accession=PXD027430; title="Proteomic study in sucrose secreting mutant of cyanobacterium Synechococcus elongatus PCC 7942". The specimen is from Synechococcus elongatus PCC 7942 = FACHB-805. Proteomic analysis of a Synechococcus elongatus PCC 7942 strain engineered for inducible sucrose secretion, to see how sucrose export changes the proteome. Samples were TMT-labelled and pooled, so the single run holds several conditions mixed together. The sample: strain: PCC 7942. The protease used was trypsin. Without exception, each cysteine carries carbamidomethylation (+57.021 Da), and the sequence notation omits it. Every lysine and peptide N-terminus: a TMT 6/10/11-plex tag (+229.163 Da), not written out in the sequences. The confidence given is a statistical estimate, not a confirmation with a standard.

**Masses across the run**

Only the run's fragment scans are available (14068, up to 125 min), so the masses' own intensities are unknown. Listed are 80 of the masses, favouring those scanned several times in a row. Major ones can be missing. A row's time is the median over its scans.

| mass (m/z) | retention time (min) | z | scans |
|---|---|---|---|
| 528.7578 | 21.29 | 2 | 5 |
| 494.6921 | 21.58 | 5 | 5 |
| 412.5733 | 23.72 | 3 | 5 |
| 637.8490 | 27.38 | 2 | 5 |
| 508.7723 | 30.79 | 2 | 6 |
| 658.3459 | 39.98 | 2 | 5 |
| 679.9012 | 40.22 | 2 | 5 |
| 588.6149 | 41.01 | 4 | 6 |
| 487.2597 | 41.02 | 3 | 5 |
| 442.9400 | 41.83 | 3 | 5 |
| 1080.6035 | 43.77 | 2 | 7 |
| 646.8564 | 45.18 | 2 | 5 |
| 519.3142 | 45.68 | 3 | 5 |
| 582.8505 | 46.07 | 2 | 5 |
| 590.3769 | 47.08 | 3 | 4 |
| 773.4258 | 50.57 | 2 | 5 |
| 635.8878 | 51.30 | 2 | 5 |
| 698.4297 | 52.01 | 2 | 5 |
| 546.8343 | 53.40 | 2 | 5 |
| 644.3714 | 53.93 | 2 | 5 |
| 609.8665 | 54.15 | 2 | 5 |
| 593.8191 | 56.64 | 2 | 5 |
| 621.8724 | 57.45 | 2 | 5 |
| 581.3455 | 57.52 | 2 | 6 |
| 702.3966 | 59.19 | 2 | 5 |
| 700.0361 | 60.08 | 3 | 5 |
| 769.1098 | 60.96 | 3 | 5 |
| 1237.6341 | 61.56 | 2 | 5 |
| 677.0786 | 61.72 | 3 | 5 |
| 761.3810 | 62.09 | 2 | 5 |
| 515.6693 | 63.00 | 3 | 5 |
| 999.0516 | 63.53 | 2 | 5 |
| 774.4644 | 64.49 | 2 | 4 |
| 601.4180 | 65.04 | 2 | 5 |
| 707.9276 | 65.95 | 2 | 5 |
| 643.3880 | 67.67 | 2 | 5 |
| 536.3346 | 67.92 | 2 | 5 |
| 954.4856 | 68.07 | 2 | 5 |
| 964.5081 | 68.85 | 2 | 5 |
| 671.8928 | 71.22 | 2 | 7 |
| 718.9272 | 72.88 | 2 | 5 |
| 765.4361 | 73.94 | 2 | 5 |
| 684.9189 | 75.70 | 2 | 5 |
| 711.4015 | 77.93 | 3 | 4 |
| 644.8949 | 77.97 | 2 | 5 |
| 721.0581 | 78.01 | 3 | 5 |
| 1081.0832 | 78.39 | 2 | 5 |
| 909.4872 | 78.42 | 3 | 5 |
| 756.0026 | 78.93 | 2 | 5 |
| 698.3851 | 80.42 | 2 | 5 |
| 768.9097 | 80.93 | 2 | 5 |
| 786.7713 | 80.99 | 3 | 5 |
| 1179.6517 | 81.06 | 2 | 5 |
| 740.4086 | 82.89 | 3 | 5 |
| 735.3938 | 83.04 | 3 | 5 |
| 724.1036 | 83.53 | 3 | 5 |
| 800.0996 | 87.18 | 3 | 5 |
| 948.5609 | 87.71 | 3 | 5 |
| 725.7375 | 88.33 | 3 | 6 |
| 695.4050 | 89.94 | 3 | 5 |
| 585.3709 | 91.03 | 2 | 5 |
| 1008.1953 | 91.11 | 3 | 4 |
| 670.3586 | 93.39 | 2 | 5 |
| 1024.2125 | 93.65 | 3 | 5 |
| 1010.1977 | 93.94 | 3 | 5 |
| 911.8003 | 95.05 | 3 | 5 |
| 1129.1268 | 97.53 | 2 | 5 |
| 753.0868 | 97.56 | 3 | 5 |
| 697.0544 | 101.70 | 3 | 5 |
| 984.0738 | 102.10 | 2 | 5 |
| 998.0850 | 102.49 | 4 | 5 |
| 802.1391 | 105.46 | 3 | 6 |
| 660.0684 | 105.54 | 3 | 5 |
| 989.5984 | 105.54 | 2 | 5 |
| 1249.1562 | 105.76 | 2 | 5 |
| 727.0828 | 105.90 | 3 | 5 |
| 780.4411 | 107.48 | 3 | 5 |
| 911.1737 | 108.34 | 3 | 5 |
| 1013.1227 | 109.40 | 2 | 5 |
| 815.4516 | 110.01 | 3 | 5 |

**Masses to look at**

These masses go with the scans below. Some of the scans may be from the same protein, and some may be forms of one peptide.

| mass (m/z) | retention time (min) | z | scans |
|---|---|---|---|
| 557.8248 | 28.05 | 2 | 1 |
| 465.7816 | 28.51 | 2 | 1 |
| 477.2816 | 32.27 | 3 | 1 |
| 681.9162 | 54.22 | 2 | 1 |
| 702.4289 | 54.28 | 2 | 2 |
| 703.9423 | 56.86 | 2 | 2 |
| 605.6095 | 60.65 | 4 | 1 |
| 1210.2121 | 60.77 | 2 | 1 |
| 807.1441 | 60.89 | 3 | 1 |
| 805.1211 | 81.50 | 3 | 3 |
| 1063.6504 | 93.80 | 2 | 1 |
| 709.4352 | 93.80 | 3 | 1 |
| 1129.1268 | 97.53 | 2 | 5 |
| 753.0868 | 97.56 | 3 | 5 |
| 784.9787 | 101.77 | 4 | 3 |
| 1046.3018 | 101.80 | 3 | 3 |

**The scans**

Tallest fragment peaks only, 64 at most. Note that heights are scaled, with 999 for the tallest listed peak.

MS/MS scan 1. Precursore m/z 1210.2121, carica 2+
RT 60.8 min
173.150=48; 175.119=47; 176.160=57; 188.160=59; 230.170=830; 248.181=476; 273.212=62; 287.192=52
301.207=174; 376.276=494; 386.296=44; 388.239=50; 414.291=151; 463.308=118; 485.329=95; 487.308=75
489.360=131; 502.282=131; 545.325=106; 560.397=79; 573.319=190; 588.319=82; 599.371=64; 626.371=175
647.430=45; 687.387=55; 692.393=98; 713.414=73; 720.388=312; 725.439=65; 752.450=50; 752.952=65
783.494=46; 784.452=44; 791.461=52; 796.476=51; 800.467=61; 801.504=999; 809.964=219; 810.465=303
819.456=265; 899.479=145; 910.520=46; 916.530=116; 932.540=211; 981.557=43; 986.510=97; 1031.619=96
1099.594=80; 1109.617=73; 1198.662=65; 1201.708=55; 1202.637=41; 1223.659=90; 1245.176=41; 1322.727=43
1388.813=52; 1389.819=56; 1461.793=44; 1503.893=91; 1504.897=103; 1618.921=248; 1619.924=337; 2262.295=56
Fragment assignments: 376.276 is y1 | 489.360 is y2 | 560.397 is y3 | 647.430 is y4 | 801.504 is y6 | 916.530 is y7 | 1388.813 is y9 | 287.192 is b1 | 388.239 is b2 | 502.282 is b3 | 573.319 is b4 | 720.388 is b5 | 819.456 is b6 | 932.540 is b7 | 1503.893 is b10 | 752.450 is b10^2 | 1618.921 is b11 | 809.964 is b11^2 | 783.494 is y6-18 | 545.325 is a4 | 692.393 is a5 | 791.461 is a6 | 1201.708 is precursor-17^2 | 588.319 is internal KDD | 687.387 is internal VKDD | 230.170 is intact tag | 752.952 is b10^2 13C | 810.465 is b11^2 13C | 1389.819 is y9 13C | 1504.897 is b10 13C | 1619.924 is b11 13C
Best match: GTNAFVLVKDDPGSAIK (prob. 99%)
Probable co-eluting peptide: ALANNADSLVNGAANAVYSK [z=2] - 414.291 is b2 | 463.308 is y2 | 485.329 is b3 | 599.371 is b4 | 626.371 is y3 | 713.414 is b5 | 725.439 is y4 | 784.452 is b6 | 796.476 is y5 | 899.479 is b7 | 910.520 is y6 | 981.557 is y7 | 986.510 is b8 | 1099.594 is b9 | 1109.617 is y9 | 1198.662 is b10 | 1223.659 is y10 | 1322.727 is y11

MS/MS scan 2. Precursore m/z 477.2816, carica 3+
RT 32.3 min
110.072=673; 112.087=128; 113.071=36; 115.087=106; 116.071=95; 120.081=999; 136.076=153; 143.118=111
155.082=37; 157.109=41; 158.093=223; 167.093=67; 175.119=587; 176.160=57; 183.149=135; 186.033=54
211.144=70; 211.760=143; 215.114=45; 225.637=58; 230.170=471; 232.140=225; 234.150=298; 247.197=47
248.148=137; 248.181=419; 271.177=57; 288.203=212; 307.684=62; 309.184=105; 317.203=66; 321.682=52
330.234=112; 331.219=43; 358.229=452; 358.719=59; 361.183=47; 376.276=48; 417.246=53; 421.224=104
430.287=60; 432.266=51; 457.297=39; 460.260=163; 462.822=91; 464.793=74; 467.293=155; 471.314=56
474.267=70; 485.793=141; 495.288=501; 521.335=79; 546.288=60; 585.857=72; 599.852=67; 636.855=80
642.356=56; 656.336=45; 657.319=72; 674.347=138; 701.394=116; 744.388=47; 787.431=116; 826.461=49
Fragment assignments: 175.119 is y1 | 232.140 is y2 | 361.183 is y3 | 474.267 is y4 | 701.394 is y7 | 485.793 is y9^2 | 331.219 is b1 | 460.260 is b2 | 599.852 is b9^2 | 157.109 is y1-18 | 158.093 is y1-17 | 215.114 is y2-17 | 826.461 is b6-17 | 432.266 is a2 | 112.087 is immonium R-17 | 230.170 is intact tag
Best match: TELRGGLLEGR (prob. 99%)
Probable co-eluting peptide: QHFLQEELR [z=3] - 288.203 is y2 | 417.246 is y3 | 495.288 is b2 | 546.288 is y4 | 642.356 is b3 | 674.347 is y5 | 787.431 is y6

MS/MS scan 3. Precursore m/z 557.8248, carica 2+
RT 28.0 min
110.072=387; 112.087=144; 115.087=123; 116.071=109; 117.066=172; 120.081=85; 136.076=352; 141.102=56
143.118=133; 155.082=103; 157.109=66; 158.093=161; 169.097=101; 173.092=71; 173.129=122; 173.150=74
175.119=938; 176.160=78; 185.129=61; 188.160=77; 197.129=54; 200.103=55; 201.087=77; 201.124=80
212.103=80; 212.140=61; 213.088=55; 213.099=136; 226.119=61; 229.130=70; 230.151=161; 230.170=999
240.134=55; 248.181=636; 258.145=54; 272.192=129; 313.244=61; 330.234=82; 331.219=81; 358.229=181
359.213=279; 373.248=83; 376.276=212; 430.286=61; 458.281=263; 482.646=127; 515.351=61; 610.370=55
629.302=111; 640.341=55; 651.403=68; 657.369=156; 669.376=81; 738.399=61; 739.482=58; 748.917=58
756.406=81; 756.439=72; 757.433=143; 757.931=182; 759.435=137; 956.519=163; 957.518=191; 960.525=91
Fragment assignments: 175.119 is y1 | 657.369 is y6 | 756.439 is y7 | 359.213 is b1 | 458.281 is b2 | 669.376 is b4 | 756.406 is b5 | 157.109 is y1-18 | 158.093 is y1-17 | 229.130 is y2-17 | 640.341 is y6-17 | 738.399 is b5-18 | 331.219 is a1 | 430.286 is a2 | 112.087 is immonium R-17 | 230.170 is intact tag
Best match: EVPNSLAR (prob. 99%)

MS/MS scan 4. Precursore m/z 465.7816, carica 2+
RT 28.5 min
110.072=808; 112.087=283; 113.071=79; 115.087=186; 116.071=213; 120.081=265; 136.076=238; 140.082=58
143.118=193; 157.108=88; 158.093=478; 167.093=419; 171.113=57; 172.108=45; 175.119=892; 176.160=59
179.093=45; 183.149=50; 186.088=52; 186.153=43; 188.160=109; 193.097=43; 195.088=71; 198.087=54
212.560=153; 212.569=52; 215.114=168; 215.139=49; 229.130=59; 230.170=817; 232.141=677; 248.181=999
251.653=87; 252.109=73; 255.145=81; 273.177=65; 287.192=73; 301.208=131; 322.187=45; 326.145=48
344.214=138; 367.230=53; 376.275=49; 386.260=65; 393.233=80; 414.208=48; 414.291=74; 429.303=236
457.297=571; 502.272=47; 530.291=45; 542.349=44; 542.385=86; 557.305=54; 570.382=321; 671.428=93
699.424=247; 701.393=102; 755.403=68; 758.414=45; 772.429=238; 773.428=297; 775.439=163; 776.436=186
Fragment assignments: 175.119 is y1 | 232.141 is y2 | 287.192 is b1 | 344.214 is b2 | 457.297 is b3 | 570.382 is b4 | 699.424 is b5 | 157.108 is y1-18 | 158.093 is y1-17 | 215.114 is y2-17 | 429.303 is a3 | 542.385 is a4 | 671.428 is a5 | 112.087 is immonium R-17 | 230.170 is intact tag
Best match: GGLLEGR (prob. 99%)

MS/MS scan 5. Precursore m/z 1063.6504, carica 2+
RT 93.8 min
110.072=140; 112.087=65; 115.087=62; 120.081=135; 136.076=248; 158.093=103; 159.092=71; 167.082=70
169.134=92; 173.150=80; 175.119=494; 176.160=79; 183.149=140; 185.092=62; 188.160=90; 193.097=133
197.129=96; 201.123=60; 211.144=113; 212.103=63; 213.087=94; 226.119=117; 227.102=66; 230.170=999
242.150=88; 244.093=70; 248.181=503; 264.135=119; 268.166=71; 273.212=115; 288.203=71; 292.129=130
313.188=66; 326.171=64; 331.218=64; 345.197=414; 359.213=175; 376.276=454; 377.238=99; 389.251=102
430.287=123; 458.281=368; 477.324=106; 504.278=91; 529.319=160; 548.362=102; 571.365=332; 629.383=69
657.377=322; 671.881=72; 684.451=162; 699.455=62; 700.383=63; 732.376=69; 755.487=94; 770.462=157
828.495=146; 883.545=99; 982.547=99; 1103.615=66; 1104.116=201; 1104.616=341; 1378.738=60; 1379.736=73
Fragment assignments: 376.276 is y1 | 477.324 is y2 | 548.362 is y3 | 359.213 is b1 | 458.281 is b2 | 571.365 is b3 | 684.451 is b4 | 755.487 is b5 | 883.545 is b6 | 331.218 is a1 | 430.287 is a2 | 242.150 is internal IAG | 313.188 is internal IAQ | 230.170 is intact tag
Best match: EVLIAQIAGAINGVATK (prob. 99%)

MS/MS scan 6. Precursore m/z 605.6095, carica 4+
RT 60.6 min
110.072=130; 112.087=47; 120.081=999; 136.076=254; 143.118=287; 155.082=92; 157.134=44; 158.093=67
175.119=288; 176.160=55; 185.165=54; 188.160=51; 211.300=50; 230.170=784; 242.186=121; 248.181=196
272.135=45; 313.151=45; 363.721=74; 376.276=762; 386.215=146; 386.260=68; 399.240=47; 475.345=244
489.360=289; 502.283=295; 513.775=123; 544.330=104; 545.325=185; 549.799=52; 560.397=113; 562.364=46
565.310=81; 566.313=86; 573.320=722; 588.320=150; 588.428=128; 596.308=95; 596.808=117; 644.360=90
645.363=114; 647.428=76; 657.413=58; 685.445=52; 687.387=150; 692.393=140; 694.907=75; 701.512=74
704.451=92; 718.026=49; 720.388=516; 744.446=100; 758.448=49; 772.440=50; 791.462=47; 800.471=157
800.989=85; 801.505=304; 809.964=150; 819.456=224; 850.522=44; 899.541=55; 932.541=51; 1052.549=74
The same neutral mass as scan 1, in a different charge state and at about the same time. Shared peaks include scan 1's b6, b7, b11^2, y1, y2, y3, y4 and y6.
Fragment assignments: 376.276 is y1 | 489.360 is y2 | 560.397 is y3 | 647.428 is y4 | 704.451 is y5 | 801.505 is y6 | 694.907 is y9^2 | 744.446 is y10^2 | 800.989 is y11^2 | 850.522 is y12^2 | 502.283 is b3 | 573.320 is b4 | 720.388 is b5 | 819.456 is b6 | 932.541 is b7 | 809.964 is b11^2 | 545.325 is a4 | 692.393 is a5 | 791.462 is a6 | 155.082 is internal PG | 313.151 is internal PGSA | 588.320 is internal KDD | 685.445 is internal LVKD | 687.387 is internal VKDD | 120.081 is immonium F | 230.170 is intact tag
Best match: GTNAFVLVKDDPGSAIK (prob. 99%)

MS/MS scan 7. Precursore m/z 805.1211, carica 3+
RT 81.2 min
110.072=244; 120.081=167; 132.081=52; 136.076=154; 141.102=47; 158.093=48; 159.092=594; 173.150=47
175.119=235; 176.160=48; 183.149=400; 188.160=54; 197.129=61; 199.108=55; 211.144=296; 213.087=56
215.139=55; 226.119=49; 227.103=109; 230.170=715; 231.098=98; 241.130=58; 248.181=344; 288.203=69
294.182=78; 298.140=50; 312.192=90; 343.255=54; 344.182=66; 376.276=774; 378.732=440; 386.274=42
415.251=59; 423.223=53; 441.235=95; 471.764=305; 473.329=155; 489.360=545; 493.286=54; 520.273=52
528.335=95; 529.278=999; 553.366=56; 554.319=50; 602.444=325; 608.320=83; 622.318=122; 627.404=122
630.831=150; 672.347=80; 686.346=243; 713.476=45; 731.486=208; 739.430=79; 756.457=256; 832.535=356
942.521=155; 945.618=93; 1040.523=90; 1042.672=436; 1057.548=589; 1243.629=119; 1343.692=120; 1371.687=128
Fragment assignments: 376.276 is y1 | 489.360 is y2 | 602.444 is y3 | 731.486 is y4 | 832.535 is y5 | 945.618 is y6 | 1042.672 is y7 | 386.274 is b1 | 756.457 is b5 | 378.732 is b5^2 | 942.521 is b7 | 471.764 is b7^2 | 1057.548 is b8 | 529.278 is b8^2 | 1243.629 is b9 | 622.318 is b9^2 | 1371.687 is b10 | 686.346 is b10^2 | 713.476 is y4-18 | 553.366 is b3-17 | 739.430 is b5-17 | 1040.523 is b8-17 | 520.273 is b8-18^2 | 1343.692 is a10 | 183.149 is internal PL-28 | 197.129 is internal LT-18 | 211.144 is internal PL | 213.087 is internal TE-18 | 215.139 is internal LT | 226.119 is internal QP | 231.098 is internal TE | 294.182 is internal PLT-18 | 312.192 is internal PLT | 344.182 is internal LTE | 441.235 is internal PLTE | 554.319 is internal PLTEL | 159.092 is immonium W | 230.170 is intact tag
Best match: RAIADADDWQPLTELLK (prob. 99%)

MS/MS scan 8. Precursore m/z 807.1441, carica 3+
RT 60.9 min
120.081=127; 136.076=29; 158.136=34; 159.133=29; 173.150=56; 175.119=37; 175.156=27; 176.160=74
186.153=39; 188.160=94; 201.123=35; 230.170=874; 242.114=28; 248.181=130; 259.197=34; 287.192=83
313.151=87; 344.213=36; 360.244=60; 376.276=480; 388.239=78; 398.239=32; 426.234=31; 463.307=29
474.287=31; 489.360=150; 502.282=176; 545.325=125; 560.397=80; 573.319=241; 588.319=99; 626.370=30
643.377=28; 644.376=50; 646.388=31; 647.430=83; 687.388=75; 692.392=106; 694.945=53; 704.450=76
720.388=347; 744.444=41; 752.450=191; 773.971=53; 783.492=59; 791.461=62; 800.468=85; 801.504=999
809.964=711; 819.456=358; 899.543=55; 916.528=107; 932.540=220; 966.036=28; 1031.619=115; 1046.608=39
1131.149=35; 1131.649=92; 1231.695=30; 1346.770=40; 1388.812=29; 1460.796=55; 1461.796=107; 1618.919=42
The same neutral mass as scan 1, at another charge and at about the same time. Recurring here: that scan's b11^2, y1, y2, y3, y4, y6, y7 and y9.
Fragment assignments: 376.276 is y1 | 489.360 is y2 | 560.397 is y3 | 647.430 is y4 | 704.450 is y5 | 801.504 is y6 | 916.528 is y7 | 1388.812 is y9 | 744.444 is y10^2 | 287.192 is b1 | 388.239 is b2 | 502.282 is b3 | 573.319 is b4 | 720.388 is b5 | 819.456 is b6 | 932.540 is b7 | 752.450 is b10^2 | 1618.919 is b11 | 809.964 is b11^2 | 966.036 is b15^2 | 344.213 is y5-17^2 | 783.492 is y6-18 | 259.197 is a1 | 360.244 is a2 | 474.287 is a3 | 545.325 is a4 | 692.392 is a5 | 791.461 is a6 | 242.114 is internal PGS | 313.151 is internal PGSA | 426.234 is internal PGSAI | 588.319 is internal KDD | 687.388 is internal VKDD | 120.081 is immonium F | 230.170 is intact tag
Best match: GTNAFVLVKDDPGSAIK (prob. 99%)

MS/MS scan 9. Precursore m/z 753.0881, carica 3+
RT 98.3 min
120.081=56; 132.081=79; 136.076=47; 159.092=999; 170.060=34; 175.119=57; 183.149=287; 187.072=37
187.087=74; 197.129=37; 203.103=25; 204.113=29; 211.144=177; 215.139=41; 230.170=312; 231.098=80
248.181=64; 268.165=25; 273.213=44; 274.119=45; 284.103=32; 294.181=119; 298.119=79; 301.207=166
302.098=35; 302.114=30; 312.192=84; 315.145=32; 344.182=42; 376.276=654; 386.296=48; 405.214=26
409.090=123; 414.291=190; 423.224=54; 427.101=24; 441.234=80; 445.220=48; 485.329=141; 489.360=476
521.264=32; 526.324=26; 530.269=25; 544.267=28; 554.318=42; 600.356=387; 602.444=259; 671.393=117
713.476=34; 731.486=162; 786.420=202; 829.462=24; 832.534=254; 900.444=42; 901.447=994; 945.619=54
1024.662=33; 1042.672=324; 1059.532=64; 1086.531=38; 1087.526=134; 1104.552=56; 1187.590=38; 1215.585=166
Against scan 7, this peptide measures about 156.10 Da lighter. Recurring here: that scan's y1, y2, y3, y4, y5, y6 and y7. Shifted by that mass: scan 7's b5 to 600.356 (b4 here), b7 to 786.420 (b6 here), b8 to 901.447 (b7 here), b9 to 1087.526 (b8 here), b10 to 1215.585 (b9 here).
Fragment assignments: 376.276 is y1 | 489.360 is y2 | 602.444 is y3 | 731.486 is y4 | 832.534 is y5 | 945.619 is y6 | 1042.672 is y7 | 829.462 is y12^2 | 301.207 is b1 | 414.291 is b2 | 485.329 is b3 | 600.356 is b4 | 671.393 is b5 | 786.420 is b6 | 901.447 is b7 | 1087.526 is b8 | 1215.585 is b9 | 713.476 is y4-18 | 1024.662 is y7-18 | 273.213 is a1 | 386.296 is a2 | 1059.532 is a8 | 1187.590 is a9 | 183.149 is internal PL-28 | 187.072 is internal AD | 197.129 is internal LT-18 | 203.103 is internal TE-28 | 211.144 is internal PL | 215.139 is internal LT | 231.098 is internal TE | 274.119 is internal DW-28 | 294.181 is internal PLT-18 | 302.098 is internal DAD | 302.114 is internal DW | 312.192 is internal PLT | 315.145 is internal WQ | 344.182 is internal LTE | 441.234 is internal PLTE | 554.318 is internal PLTEL | 159.092 is immonium W | 230.170 is intact tag
Best match: AIADADDWQPLTELLK (prob. 99%)

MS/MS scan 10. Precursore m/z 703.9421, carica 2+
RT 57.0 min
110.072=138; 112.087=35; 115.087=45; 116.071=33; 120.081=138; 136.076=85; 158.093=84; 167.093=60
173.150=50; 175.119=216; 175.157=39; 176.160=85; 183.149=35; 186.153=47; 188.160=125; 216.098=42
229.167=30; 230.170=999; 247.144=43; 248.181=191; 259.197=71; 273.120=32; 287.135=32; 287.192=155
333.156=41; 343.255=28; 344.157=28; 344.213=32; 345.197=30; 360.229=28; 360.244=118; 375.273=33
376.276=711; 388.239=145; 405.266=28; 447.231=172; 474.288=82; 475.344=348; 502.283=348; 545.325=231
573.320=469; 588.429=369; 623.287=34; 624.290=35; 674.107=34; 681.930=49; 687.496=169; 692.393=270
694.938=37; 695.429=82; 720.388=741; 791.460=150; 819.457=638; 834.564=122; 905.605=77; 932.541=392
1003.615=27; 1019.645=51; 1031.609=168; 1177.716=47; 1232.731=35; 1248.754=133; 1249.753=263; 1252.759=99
Compared with scan 6, this peptide measures about 1012.54 Da lighter. The peaks in common include that scan's b3, b4, b5, b6, b7 and y1.
Fragment assignments: 376.276 is y1 | 475.344 is y2 | 588.429 is y3 | 687.496 is y4 | 834.564 is y5 | 905.605 is y6 | 1019.645 is y7 | 287.192 is b1 | 388.239 is b2 | 502.283 is b3 | 573.320 is b4 | 720.388 is b5 | 819.457 is b6 | 932.541 is b7 | 1031.609 is b8 | 259.197 is a1 | 360.244 is a2 | 474.288 is a3 | 545.325 is a4 | 692.393 is a5 | 791.460 is a6 | 1003.615 is a8 | 694.938 is precursor-18^2 | 695.429 is precursor-17^2 | 216.098 is internal TN | 247.144 is internal FV | 287.135 is internal TNA | 333.156 is internal NAF | 360.229 is internal FVL | 120.081 is immonium F | 230.170 is intact tag
Best match: GTNAFVLVK (prob. 99%)

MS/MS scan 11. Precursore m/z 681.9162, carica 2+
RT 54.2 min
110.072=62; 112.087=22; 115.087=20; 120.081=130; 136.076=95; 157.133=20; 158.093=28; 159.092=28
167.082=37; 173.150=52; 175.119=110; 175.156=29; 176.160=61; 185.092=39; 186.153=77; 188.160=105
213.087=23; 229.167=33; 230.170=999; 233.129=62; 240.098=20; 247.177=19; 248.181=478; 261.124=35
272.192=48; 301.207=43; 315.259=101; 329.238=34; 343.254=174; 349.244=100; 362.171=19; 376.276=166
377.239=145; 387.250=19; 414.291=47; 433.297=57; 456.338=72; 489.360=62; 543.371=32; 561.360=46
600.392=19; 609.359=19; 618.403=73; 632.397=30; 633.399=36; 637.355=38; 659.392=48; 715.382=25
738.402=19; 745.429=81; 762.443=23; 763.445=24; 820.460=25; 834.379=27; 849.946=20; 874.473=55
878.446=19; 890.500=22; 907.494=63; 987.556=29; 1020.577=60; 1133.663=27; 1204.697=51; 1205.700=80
Fragment assignments: 376.276 is y1 | 489.360 is y2 | 618.403 is y3 | 820.460 is y5 | 907.494 is y6 | 1020.577 is y7 | 343.254 is b1 | 456.338 is b2 | 543.371 is b3 | 745.429 is b5 | 874.473 is b6 | 987.556 is b7 | 600.392 is y3-18 | 315.259 is a1 | 230.170 is intact tag
Best match: LLSSDELK (prob. 99%)

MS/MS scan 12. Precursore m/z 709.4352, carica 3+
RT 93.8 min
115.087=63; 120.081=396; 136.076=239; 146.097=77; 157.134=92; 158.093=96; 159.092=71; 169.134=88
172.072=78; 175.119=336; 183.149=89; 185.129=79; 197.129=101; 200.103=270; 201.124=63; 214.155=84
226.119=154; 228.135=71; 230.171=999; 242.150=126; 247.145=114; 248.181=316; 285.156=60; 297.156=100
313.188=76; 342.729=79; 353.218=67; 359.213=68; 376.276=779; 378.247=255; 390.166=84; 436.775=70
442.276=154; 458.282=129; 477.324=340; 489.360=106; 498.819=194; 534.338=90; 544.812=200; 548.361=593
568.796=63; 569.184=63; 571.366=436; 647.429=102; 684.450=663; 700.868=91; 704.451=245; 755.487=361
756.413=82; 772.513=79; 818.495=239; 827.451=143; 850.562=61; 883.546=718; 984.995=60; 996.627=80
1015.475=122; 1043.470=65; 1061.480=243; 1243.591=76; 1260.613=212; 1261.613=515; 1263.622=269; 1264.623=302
Same neutral mass as scan 5, at another charge and at about the same time. Recurring here: scan 5's b2, b3, b4, b5, b6, y1, y2 and y3.
Fragment assignments: 376.276 is y1 | 477.324 is y2 | 548.361 is y3 | 647.429 is y4 | 704.451 is y5 | 818.495 is y6 | 359.213 is b1 | 458.282 is b2 | 571.366 is b3 | 684.450 is b4 | 755.487 is b5 | 883.546 is b6 | 996.627 is b7 | 200.103 is internal AGA | 228.135 is internal GVA | 242.150 is internal IAG | 285.156 is internal ING | 313.188 is internal IAQ | 230.171 is intact tag
Best match: EVLIAQIAGAINGVATK (prob. 99%)

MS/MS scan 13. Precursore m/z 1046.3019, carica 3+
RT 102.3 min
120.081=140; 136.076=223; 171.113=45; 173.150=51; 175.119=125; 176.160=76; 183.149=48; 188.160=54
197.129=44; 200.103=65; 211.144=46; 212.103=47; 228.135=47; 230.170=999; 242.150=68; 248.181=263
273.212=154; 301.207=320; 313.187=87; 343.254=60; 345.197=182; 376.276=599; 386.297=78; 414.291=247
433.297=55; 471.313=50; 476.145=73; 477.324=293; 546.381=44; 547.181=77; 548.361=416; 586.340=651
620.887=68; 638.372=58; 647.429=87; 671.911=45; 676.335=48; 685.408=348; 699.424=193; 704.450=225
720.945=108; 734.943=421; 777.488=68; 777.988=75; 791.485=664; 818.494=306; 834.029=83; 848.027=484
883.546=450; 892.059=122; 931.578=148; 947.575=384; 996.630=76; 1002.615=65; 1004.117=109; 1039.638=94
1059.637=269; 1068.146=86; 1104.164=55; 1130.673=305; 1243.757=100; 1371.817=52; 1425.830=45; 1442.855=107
Relative to scan 5, this peptide measures about 1010.60 Da heavier. Recurring here: that scan's y1, y2 and y3.
Fragment assignments: 376.276 is y1 | 477.324 is y2 | 548.361 is y3 | 647.429 is y4 | 704.450 is y5 | 818.494 is y6 | 931.578 is y7 | 1002.615 is y8 | 1059.637 is y9 | 1130.673 is y10 | 1243.757 is y11 | 1371.817 is y12 | 1442.855 is y13 | 301.207 is b1 | 414.291 is b2 | 471.313 is b3 | 586.340 is b4 | 699.424 is b5 | 620.887 is b8^2 | 685.408 is b9^2 | 734.943 is b10^2 | 791.485 is b11^2 | 848.027 is b12^2 | 883.546 is b13^2 | 947.575 is b14^2 | 1004.117 is b15^2 | 1039.638 is b16^2 | 1068.146 is b17^2 | 1425.830 is y13-17 | 273.212 is a1 | 386.297 is a2 | 171.113 is internal IG | 183.149 is internal LP-28 | 200.103 is internal AQ | 211.144 is internal LP | 228.135 is internal IN | 242.150 is internal QI | 313.187 is internal IAQ | 230.170 is intact tag
Best match: AIGDLPSKEVLIAQIAGAINGVATK (prob. 99%)

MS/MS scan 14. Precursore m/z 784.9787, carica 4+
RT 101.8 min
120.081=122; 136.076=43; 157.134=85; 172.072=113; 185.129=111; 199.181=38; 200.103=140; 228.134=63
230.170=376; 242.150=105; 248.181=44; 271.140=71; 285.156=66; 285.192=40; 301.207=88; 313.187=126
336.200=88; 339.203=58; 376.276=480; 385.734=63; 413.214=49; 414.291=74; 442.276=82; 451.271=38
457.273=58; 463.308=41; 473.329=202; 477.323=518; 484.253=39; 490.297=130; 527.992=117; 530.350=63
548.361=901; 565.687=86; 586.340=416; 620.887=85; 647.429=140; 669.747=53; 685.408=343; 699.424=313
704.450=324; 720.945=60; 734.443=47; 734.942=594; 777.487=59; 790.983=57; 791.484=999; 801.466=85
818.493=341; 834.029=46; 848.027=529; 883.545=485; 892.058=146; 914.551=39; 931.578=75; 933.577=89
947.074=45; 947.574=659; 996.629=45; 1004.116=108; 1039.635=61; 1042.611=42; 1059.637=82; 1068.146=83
Same neutral mass as scan 13, in a different charge state. Shared peaks include scan 13's y1, y2, y3, y4, y5, y6, y7 and y9.
Fragment assignments: 376.276 is y1 | 477.323 is y2 | 548.361 is y3 | 647.429 is y4 | 704.450 is y5 | 818.493 is y6 | 931.578 is y7 | 1059.637 is y9 | 301.207 is b1 | 414.291 is b2 | 586.340 is b4 | 699.424 is b5 | 620.887 is b8^2 | 685.408 is b9^2 | 734.942 is b10^2 | 791.484 is b11^2 | 848.027 is b12^2 | 883.545 is b13^2 | 947.574 is b14^2 | 1004.116 is b15^2 | 1039.635 is b16^2 | 1068.146 is b17^2 | 530.350 is y3-18 | 801.466 is y6-17 | 914.551 is y7-17 | 1042.611 is y9-17 | 157.134 is internal IA-28 | 172.072 is internal NG | 185.129 is internal IA | 200.103 is internal AQ | 228.134 is internal IN | 242.150 is internal QI | 271.140 is internal NGV | 285.156 is internal ING | 313.187 is internal IAQ | 230.170 is intact tag
Best match: AIGDLPSKEVLIAQIAGAINGVATK (prob. 99%)

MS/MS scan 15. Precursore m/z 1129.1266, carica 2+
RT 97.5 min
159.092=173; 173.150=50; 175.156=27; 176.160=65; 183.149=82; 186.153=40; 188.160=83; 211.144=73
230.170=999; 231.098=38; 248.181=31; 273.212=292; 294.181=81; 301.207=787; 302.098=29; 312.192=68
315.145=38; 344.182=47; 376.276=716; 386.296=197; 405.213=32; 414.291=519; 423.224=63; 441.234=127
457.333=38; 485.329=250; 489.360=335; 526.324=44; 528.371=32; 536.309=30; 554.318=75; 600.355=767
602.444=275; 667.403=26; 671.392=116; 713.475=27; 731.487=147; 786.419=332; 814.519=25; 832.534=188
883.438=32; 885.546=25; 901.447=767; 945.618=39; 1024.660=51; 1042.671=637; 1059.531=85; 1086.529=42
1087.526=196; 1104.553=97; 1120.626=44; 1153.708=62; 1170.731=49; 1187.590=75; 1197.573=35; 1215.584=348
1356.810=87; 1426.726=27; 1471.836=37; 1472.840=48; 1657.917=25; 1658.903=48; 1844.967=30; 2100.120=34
Same neutral mass as scan 9, in a different charge state. Recurring here: scan 9's b9, y1, y2, y3, y4, y5, y6 and y7.
Fragment assignments: 376.276 is y1 | 489.360 is y2 | 602.444 is y3 | 731.487 is y4 | 832.534 is y5 | 945.618 is y6 | 1042.671 is y7 | 1170.731 is y8 | 1356.810 is y9 | 1471.836 is y10 | 301.207 is b1 | 414.291 is b2 | 485.329 is b3 | 600.355 is b4 | 671.392 is b5 | 786.419 is b6 | 901.447 is b7 | 1087.526 is b8 | 1215.584 is b9 | 713.475 is y4-18 | 814.519 is y5-18 | 1024.660 is y7-18 | 1153.708 is y8-17 | 883.438 is b7-18 | 1197.573 is b9-18 | 273.212 is a1 | 386.296 is a2 | 457.333 is a3 | 1059.531 is a8 | 1187.590 is a9 | 183.149 is internal PL-28 | 211.144 is internal PL | 231.098 is internal TE | 294.181 is internal PLT-18 | 302.098 is internal DAD | 312.192 is internal PLT | 315.145 is internal WQ | 344.182 is internal LTE | 441.234 is internal PLTE | 554.318 is internal PLTEL | 667.403 is internal PLTELL | 159.092 is immonium W | 230.170 is intact tag | 1472.840 is y10 13C
Best match: AIADADDWQPLTELLK (prob. 99%)

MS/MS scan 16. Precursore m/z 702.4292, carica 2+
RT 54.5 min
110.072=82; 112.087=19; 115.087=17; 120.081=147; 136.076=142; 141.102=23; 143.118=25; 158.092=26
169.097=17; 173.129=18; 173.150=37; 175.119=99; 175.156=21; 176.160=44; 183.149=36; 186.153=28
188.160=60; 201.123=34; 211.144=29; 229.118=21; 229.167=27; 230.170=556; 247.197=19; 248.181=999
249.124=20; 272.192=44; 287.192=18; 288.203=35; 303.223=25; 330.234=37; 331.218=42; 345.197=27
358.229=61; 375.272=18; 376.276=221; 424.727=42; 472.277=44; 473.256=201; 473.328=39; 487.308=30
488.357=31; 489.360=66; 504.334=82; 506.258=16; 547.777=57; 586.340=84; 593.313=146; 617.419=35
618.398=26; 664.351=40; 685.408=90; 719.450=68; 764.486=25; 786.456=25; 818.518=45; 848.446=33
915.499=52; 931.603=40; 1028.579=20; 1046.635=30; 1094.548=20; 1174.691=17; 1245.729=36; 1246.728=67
Fragment assignments: 376.276 is y1 | 489.360 is y2 | 618.398 is y3 | 719.450 is y4 | 818.518 is y5 | 931.603 is y6 | 1046.635 is y7 | 358.229 is b1 | 473.256 is b2 | 586.340 is b3 | 685.408 is b4 | 786.456 is b5 | 915.499 is b6 | 1028.579 is b7 | 330.234 is a1 | 230.170 is intact tag
Best match: QDIVTELK (prob. 99%)

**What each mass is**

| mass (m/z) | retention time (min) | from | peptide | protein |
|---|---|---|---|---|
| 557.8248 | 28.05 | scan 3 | EVPNSLAR | rplJ |
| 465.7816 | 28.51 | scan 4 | GGLLEGR | rplJ |
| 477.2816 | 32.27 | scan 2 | TELRGGLLEGR | rplJ |
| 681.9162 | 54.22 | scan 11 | LLSSDELK | rplJ |
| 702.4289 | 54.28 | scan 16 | QDIVTELK | rplJ |
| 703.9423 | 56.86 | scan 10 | GTNAFVLVK | rplJ |
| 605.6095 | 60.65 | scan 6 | GTNAFVLVKDDPGSAIK | rplJ |
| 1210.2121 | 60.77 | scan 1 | GTNAFVLVKDDPGSAIK | rplJ |
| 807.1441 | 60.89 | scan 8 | GTNAFVLVKDDPGSAIK | rplJ |
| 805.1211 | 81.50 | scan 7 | RAIADADDWQPLTELLK | rplJ |
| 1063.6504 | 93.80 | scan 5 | EVLIAQIAGAINGVATK | rplJ |
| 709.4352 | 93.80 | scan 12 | EVLIAQIAGAINGVATK | rplJ |
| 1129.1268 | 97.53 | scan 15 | AIADADDWQPLTELLK | rplJ |
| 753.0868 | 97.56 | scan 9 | AIADADDWQPLTELLK | rplJ |
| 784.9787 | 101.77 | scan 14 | AIGDLPSKEVLIAQIAGAINGVATK | rplJ |
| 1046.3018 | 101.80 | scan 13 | AIGDLPSKEVLIAQIAGAINGVATK | rplJ |

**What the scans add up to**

- Scans 1, 2, 3, 4, 5, 6, 7, 8, 9, 10, 11, 12, 13, 14, 15 and 16: 11 peptides of Large ribosomal subunit protein uL10 (rplJ, Q31QK5). These scans cover residues 9-16, 62-95, 107-150 and 157-164 of its 175 residues.